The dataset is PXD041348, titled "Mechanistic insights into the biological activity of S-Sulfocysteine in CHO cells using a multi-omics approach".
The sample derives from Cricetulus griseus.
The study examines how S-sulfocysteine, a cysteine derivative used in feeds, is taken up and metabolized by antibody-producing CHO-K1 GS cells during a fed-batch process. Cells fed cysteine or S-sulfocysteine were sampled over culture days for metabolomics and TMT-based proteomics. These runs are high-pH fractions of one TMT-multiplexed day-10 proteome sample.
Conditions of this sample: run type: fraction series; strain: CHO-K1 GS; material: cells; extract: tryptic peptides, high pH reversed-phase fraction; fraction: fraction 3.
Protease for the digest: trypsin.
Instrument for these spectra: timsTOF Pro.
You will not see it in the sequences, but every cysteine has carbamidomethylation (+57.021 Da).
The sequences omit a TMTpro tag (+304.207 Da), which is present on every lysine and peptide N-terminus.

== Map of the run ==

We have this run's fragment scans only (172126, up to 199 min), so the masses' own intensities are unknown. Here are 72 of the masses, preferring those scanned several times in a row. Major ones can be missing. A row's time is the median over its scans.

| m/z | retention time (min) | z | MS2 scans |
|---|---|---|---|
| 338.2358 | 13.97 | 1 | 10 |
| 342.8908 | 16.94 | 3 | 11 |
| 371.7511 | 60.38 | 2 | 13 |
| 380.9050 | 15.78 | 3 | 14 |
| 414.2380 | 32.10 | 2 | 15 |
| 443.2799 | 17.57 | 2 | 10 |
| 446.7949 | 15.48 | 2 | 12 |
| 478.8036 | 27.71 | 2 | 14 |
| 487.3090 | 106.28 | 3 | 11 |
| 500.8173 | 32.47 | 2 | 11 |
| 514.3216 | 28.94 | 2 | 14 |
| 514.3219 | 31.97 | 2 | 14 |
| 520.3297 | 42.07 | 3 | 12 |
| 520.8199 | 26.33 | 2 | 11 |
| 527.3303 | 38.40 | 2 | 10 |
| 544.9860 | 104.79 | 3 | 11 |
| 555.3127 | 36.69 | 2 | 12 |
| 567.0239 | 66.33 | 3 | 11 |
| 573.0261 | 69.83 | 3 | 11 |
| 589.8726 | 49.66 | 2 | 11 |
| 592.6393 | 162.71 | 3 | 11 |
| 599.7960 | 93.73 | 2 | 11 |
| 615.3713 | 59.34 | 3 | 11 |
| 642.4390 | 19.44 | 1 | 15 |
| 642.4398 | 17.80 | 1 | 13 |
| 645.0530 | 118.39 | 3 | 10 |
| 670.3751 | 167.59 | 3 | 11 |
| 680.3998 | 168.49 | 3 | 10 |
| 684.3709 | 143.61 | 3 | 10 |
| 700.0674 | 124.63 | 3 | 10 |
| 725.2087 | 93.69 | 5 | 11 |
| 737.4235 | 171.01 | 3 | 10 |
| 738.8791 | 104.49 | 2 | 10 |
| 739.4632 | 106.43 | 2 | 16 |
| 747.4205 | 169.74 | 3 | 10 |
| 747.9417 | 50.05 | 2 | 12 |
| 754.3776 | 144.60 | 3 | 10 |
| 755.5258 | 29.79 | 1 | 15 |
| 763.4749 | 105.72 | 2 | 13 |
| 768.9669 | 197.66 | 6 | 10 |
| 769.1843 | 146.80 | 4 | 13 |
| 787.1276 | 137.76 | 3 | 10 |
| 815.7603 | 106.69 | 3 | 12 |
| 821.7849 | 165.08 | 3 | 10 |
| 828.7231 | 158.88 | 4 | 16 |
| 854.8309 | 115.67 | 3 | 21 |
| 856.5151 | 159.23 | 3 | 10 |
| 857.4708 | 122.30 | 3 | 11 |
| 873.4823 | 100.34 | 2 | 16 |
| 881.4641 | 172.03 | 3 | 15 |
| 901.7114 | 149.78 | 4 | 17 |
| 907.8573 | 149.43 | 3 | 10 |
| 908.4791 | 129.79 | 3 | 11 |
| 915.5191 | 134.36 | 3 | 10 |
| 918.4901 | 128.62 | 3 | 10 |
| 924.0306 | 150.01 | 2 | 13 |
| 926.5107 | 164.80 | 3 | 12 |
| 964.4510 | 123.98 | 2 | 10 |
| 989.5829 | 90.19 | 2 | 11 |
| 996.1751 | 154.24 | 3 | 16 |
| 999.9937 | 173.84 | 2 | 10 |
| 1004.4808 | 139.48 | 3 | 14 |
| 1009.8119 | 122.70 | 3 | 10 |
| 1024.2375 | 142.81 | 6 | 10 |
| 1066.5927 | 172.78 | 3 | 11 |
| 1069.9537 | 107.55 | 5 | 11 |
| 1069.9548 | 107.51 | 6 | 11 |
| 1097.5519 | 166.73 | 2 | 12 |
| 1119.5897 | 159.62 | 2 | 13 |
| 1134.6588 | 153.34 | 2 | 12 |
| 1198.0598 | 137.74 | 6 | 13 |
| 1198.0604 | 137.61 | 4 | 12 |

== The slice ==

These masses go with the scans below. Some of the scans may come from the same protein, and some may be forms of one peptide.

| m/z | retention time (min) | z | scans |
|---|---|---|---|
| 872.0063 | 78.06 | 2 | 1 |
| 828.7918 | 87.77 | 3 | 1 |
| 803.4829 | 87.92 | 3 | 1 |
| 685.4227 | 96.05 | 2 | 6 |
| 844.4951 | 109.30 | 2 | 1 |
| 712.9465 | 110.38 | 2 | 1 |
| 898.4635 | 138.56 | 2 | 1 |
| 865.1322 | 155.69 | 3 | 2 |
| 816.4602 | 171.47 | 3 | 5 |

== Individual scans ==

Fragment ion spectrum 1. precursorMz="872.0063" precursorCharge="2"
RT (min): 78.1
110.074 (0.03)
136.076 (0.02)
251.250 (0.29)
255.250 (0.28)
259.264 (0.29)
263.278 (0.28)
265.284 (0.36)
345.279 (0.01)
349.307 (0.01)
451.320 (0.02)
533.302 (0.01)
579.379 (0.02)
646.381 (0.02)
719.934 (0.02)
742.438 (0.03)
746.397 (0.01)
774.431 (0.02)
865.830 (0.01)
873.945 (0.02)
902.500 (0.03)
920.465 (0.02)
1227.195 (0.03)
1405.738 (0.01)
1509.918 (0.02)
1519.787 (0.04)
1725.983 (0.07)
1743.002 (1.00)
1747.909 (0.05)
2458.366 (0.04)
Candidate sequences:
1. NNIQQVYQK: good
From: Conserved oligomeric Golgi complex subunit 3 (I79_006527, G3H830)
Peak identities: 451.320 -> y1 +K | 579.379 -> y2 +Q | 742.438 -> y3 +Y | 533.302 -> b2 +NN | 646.381 -> b3 +I | 774.431 -> b4 +Q | 902.500 -> b5 +Q | 1743.002 -> p | 136.076 -> Imm-Y

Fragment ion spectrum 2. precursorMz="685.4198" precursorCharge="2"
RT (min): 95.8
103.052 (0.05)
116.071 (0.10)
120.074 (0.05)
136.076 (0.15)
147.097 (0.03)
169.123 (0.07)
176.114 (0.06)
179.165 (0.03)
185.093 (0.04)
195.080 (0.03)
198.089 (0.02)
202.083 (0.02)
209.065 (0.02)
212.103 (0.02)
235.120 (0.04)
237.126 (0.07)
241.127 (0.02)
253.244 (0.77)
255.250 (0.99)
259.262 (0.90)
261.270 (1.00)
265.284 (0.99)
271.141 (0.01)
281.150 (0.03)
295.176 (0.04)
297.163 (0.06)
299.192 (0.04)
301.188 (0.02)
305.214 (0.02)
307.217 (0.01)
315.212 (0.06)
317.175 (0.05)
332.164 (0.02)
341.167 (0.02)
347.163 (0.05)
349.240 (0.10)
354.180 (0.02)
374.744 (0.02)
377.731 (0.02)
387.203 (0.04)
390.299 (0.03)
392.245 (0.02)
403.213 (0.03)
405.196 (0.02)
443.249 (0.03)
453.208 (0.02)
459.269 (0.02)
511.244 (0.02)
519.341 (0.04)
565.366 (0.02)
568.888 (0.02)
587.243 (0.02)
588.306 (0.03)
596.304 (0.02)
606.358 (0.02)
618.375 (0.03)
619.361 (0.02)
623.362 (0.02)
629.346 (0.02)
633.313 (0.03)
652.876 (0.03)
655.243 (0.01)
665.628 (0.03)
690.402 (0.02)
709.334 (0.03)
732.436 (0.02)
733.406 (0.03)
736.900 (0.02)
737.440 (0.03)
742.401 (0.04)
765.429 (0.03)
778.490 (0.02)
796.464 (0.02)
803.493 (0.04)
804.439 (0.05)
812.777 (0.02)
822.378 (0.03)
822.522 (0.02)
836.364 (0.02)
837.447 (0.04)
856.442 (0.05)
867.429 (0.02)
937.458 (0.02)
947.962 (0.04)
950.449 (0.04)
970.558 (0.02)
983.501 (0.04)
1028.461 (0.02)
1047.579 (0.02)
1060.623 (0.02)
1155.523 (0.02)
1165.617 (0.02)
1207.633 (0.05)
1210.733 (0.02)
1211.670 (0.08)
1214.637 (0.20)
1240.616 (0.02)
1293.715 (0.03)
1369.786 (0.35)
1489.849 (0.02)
Candidate sequences: not identified

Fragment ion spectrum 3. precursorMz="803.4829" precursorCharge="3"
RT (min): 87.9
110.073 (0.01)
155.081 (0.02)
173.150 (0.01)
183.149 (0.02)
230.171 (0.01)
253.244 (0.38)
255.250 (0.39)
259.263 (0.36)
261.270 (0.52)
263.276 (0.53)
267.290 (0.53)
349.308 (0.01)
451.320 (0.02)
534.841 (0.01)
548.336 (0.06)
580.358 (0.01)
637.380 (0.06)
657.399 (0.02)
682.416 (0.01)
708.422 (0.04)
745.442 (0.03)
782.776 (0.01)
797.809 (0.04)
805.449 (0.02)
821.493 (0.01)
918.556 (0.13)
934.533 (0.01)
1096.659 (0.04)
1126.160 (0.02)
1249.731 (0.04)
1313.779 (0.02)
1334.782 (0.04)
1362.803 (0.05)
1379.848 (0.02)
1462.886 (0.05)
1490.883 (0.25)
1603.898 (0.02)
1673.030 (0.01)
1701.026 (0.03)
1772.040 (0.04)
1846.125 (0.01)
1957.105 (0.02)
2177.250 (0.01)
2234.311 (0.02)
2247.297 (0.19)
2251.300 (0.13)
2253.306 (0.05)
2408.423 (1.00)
Candidate sequences:
1. EQTKPGLQPLAGEK: firm
From: Protein MGARP N-terminal domain-containing protein (H671_1g2665, A0A061IPT2)
Peak identities: 451.320 -> y1 +K | 580.358 -> y2 +E | 637.380 -> y3 +G | 708.422 -> y4 +A | 821.493 -> y5 +L | 918.556 -> y6 +P | 1313.779 -> y10 | 657.399 -> y10++ | 548.336 -> b4++ | 1249.731 -> b6 +PG | 1362.803 -> b7 +L | 1490.883 -> b8 +Q | 1701.026 -> b10 +PL | 1772.040 -> b11 +A | 1462.886 -> a8 | 1673.030 -> a10 | 797.809 -> p-NH3+++ | 2408.423 -> p

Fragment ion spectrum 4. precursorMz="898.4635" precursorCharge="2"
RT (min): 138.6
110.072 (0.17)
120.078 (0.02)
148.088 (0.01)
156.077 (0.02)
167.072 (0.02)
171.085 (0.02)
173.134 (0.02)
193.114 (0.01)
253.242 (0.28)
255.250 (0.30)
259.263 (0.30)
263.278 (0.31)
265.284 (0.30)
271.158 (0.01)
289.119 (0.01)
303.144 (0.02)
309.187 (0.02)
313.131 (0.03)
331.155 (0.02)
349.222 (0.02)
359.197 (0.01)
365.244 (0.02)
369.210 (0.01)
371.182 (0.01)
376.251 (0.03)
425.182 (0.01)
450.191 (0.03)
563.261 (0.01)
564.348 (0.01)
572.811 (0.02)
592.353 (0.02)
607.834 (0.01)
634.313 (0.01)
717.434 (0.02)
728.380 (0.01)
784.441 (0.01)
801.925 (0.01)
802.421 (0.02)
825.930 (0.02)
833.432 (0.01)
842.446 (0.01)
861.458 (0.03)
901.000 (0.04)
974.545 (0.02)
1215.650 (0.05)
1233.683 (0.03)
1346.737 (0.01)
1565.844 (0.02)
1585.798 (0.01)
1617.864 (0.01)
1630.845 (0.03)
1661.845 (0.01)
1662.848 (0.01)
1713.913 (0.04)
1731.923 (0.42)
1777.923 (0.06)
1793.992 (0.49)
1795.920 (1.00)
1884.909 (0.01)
Candidate sequences:
1. ASNHFISMSGRER: tentative
From: Sodium/potassium/calcium exchanger 1 (Slc24a1, A0A9J7FU87), if the peptide is right
Peak identities: 376.251 -> b1 +A | 861.458 -> b5 | 974.545 -> b6 +I | 1795.920 -> p | 110.072 -> Imm-H | 120.078 -> Imm-F

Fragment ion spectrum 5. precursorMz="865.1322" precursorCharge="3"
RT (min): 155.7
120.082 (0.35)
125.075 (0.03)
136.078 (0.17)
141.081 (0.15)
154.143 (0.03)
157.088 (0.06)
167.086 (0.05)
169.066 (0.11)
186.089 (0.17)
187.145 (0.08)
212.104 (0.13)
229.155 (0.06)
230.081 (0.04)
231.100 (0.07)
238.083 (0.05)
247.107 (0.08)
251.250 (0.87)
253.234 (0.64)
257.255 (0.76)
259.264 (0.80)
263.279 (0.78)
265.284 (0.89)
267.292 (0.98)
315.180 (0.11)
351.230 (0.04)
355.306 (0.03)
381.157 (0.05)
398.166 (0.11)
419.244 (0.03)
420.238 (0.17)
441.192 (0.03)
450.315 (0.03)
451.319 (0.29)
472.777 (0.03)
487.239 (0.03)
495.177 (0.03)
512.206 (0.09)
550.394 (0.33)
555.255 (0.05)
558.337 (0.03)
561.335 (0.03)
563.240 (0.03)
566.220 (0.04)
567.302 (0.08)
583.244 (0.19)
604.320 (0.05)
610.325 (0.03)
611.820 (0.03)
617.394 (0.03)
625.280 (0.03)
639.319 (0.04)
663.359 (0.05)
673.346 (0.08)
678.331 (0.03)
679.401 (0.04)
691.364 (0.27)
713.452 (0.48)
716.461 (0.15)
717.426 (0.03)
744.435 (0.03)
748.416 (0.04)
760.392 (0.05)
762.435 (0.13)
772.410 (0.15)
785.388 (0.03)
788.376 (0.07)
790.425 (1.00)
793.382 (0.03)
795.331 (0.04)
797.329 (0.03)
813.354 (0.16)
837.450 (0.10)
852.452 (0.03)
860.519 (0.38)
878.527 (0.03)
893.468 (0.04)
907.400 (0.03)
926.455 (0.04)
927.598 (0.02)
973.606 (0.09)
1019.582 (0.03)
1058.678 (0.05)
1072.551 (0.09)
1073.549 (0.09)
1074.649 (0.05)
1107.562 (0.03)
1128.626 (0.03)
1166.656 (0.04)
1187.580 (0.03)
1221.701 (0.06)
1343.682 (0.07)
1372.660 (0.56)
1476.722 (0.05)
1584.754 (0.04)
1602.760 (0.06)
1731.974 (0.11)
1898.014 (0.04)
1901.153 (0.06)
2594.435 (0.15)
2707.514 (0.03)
Candidate sequences:
1. DPSSVPNADNAFTLFYVK: firm
From: Conserved oligomeric Golgi complex subunit 3 (I79_006527, G3H830)
Peak identities: 451.319 -> y1 +K | 550.394 -> y2 +V | 713.452 -> y3 +Y | 860.519 -> y4 +F | 973.606 -> y5 +L | 1074.649 -> y6 +T | 1221.701 -> y7 +F | 420.238 -> b1 +D | 604.320 -> b3 +PS | 691.364 -> b4 +S | 790.425 -> b5 +V | 1072.551 -> b8 +PNA | 1187.580 -> b9 +D | 1372.660 -> b11 +NA | 893.468 -> y13-H2O++ | 673.346 -> b4-H2O | 772.410 -> b5-H2O | 1602.760 -> b13-H2O | 663.359 -> a4 | 762.435 -> a5 | 398.166 -> internal PNAD | 512.206 -> internal PNADN | 583.244 -> internal PNADNA | 120.082 -> Imm-F | 136.078 -> Imm-Y | 1073.549 -> b8 13C

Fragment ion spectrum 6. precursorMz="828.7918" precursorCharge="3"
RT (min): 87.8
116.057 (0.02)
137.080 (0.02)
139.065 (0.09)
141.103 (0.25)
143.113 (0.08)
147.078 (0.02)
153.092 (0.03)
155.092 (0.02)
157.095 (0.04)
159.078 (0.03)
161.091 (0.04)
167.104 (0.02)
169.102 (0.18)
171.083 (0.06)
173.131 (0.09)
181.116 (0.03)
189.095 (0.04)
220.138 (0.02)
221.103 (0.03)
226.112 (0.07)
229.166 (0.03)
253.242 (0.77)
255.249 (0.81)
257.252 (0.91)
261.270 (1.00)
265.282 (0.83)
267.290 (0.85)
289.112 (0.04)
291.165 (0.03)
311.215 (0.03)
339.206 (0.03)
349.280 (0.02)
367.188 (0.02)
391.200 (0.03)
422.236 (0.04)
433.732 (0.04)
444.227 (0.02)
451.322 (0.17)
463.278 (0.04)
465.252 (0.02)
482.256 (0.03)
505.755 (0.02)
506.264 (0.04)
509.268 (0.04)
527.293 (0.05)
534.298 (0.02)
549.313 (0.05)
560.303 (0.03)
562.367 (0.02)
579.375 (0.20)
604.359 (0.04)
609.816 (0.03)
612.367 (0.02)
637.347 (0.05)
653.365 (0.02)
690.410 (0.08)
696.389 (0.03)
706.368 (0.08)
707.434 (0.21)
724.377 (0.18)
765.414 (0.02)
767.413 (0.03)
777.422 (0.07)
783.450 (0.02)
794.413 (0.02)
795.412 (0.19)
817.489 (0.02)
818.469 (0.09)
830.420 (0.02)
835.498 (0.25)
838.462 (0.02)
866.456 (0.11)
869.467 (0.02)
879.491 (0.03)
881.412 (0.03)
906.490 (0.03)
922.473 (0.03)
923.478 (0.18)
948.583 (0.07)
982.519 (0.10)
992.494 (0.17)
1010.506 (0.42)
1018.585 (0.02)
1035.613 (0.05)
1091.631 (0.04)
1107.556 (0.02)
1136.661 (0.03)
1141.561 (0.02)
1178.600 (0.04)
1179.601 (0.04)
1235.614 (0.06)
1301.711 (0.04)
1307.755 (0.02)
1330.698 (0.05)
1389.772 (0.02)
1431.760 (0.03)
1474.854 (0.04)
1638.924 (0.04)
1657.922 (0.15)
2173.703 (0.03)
Candidate sequences:
1. SASSSAAGSPAGLTSLQQQK: firm
From: Vacuolar protein sorting-associated protein 37A (Vps37a, A0A8C2LVU6)
Peak identities: 451.322 -> y1 +K | 579.375 -> y2 +Q | 707.434 -> y3 +Q | 835.498 -> y4 +Q | 948.583 -> y5 +L | 1035.613 -> y6 +S | 1136.661 -> y7 +T | 1474.854 -> y11 | 463.278 -> b2 +SA | 637.347 -> b4 +SS | 724.377 -> b5 +S | 795.412 -> b6 +A | 866.456 -> b7 +A | 923.478 -> b8 +G | 1010.506 -> b9 +S | 1107.556 -> b10 +P | 1178.600 -> b11 +A | 1235.614 -> b12 +G | 690.410 -> y3-NH3 | 817.489 -> y4-H2O | 818.469 -> y4-NH3 | 1018.585 -> y6-NH3 | 706.368 -> b5-H2O | 992.494 -> b9-H2O | 1330.698 -> b13-H2O | 1431.760 -> b14-H2O | 696.389 -> a5 | 838.462 -> a7 | 1179.601 -> b11 13C

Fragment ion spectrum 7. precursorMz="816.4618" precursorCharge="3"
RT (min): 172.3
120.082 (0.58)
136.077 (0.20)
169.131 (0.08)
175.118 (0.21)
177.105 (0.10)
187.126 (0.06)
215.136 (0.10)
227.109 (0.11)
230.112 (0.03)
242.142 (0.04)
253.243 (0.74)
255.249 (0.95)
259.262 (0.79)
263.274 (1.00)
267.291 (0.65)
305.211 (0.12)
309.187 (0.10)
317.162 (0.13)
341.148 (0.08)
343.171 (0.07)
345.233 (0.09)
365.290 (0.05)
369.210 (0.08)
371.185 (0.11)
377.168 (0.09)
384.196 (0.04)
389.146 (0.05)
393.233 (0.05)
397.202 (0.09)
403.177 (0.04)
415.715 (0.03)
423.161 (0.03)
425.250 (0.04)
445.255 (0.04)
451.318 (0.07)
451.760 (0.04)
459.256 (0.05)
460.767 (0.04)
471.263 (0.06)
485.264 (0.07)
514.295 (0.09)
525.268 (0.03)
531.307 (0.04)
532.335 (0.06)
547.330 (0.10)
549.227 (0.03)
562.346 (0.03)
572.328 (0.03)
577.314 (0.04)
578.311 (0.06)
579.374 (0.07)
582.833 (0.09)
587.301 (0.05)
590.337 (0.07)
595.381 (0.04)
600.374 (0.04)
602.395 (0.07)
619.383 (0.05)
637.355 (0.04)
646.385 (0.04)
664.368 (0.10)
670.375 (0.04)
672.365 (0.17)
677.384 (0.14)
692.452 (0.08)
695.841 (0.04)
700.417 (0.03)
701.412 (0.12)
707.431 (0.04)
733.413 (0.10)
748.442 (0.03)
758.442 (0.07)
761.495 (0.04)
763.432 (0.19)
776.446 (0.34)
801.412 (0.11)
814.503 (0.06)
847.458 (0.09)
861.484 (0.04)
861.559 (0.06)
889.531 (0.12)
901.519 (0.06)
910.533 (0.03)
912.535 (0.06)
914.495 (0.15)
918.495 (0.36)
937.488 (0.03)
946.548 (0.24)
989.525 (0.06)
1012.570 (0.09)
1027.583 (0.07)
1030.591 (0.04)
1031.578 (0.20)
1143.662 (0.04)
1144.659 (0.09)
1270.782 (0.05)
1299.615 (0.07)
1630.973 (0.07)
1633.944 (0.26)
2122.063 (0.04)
Candidate sequences:
1. LNSNNALIEFLLEGTPEIR: good
From: Conserved oligomeric Golgi complex subunit 3 (I79_006527, G3H830)
Peak identities: 175.118 -> y1 +R | 514.295 -> y4 +PEI | 672.365 -> y6 +GT | 801.412 -> y7 +E | 914.495 -> y8 +L | 1027.583 -> y9 +L | 532.335 -> b2 +LN | 619.383 -> b3 +S | 733.413 -> b4 +N | 847.458 -> b5 +N | 918.495 -> b6 +A | 1031.578 -> b7 +L | 1144.659 -> b8 +I | 120.082 -> Imm-F | 305.211 -> whole tag

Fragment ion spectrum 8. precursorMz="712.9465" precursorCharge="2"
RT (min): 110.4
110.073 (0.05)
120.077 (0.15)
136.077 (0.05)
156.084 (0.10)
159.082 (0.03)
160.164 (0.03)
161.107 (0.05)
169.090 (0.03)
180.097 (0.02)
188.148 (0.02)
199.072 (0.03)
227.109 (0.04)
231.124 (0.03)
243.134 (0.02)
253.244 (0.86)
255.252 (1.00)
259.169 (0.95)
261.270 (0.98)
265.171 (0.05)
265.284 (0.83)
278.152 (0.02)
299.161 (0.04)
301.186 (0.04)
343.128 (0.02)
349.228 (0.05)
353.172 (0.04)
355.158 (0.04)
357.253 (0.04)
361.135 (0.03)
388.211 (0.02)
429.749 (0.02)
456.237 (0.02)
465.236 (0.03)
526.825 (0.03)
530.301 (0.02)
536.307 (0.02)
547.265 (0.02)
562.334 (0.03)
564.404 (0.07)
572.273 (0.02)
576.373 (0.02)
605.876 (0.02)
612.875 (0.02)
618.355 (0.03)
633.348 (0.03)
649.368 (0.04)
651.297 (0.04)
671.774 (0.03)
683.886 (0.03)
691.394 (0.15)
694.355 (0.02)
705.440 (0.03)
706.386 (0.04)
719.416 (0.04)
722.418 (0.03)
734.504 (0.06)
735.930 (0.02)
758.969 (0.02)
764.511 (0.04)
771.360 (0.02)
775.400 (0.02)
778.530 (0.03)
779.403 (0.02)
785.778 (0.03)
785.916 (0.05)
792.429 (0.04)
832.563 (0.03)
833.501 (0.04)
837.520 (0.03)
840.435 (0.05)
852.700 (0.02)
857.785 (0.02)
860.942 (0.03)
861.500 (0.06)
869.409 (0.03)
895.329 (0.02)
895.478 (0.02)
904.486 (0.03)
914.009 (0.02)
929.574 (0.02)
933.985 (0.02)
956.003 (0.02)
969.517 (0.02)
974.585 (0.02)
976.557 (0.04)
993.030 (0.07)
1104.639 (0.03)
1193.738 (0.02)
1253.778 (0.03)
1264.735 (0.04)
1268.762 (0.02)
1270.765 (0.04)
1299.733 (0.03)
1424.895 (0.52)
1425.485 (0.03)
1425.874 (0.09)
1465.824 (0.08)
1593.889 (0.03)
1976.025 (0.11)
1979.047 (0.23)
Candidate sequences:
1. GTLDGILK: good
From: a variant or close relative of Conserved oligomeric Golgi complex subunit 3 (I79_006527, G3H830)
Peak identities: 564.404 -> y2 +LK | 734.504 -> y4 +GI | 576.373 -> b3 +GTL | 691.394 -> b4 +D | 861.500 -> b6 +GI | 974.585 -> b7 +L | 833.501 -> a6 | 1424.895 -> p

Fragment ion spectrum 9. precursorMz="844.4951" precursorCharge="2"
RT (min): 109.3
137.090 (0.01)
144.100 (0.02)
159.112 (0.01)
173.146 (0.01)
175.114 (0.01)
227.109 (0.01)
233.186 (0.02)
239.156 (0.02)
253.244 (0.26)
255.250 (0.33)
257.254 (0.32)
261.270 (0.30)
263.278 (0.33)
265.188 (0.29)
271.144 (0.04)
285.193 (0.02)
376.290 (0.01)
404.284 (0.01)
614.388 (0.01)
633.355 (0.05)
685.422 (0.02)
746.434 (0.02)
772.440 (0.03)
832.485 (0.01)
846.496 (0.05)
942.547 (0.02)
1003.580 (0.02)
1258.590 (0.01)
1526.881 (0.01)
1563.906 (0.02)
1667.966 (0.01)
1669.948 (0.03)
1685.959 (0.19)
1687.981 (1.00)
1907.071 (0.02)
Candidate sequences:
1. VNDLVASAYK: good
From: Conserved oligomeric Golgi complex subunit 3 (I79_006527, G3H830)
Peak identities: 614.388 -> y2 +YK | 685.422 -> y3 +A | 772.440 -> y4 +S | 942.547 -> y6 +VA | 404.284 -> b1 +V | 633.355 -> b3 +ND | 746.434 -> b4 +L | 1003.580 -> b7 +VAS | 376.290 -> a1 | 1687.981 -> p

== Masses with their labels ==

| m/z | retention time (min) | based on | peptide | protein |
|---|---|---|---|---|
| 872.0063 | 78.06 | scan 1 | NNIQQVYQK | Conserved oligomeric Golgi complex subunit 3 (G3H830) |
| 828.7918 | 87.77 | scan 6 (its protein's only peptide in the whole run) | SASSSAAGSPAGLTSLQQQK | Vps37a (rests on one peptide) |
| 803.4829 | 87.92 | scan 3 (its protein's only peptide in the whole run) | EQTKPGLQPLAGEK | Protein MGARP N-terminal domain-containing protein (A0A061IPT2) (rests on one peptide) |
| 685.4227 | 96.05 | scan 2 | unlabelled | - |
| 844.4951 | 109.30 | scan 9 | VNDLVASAYK | Conserved oligomeric Golgi complex subunit 3 (G3H830) |
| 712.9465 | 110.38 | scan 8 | GTLDGILK | a variant or close relative of Conserved oligomeric Golgi complex subunit 3 (G3H830) |
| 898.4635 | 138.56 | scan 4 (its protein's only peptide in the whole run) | ASNHFISMSGRER (only a guess) | Slc24a1, if the peptide is right (rests on one peptide) |
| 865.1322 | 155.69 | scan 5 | DPSSVPNADNAFTLFYVK | Conserved oligomeric Golgi complex subunit 3 (G3H830) |
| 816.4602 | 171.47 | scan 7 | LNSNNALIEFLLEGTPEIR | Conserved oligomeric Golgi complex subunit 3 (G3H830) |

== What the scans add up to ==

- Scans 1, 5, 7, 8 and 9: 5 peptides of Conserved oligomeric Golgi complex subunit 3 (I79_006527, G3H830) or of its close relatives.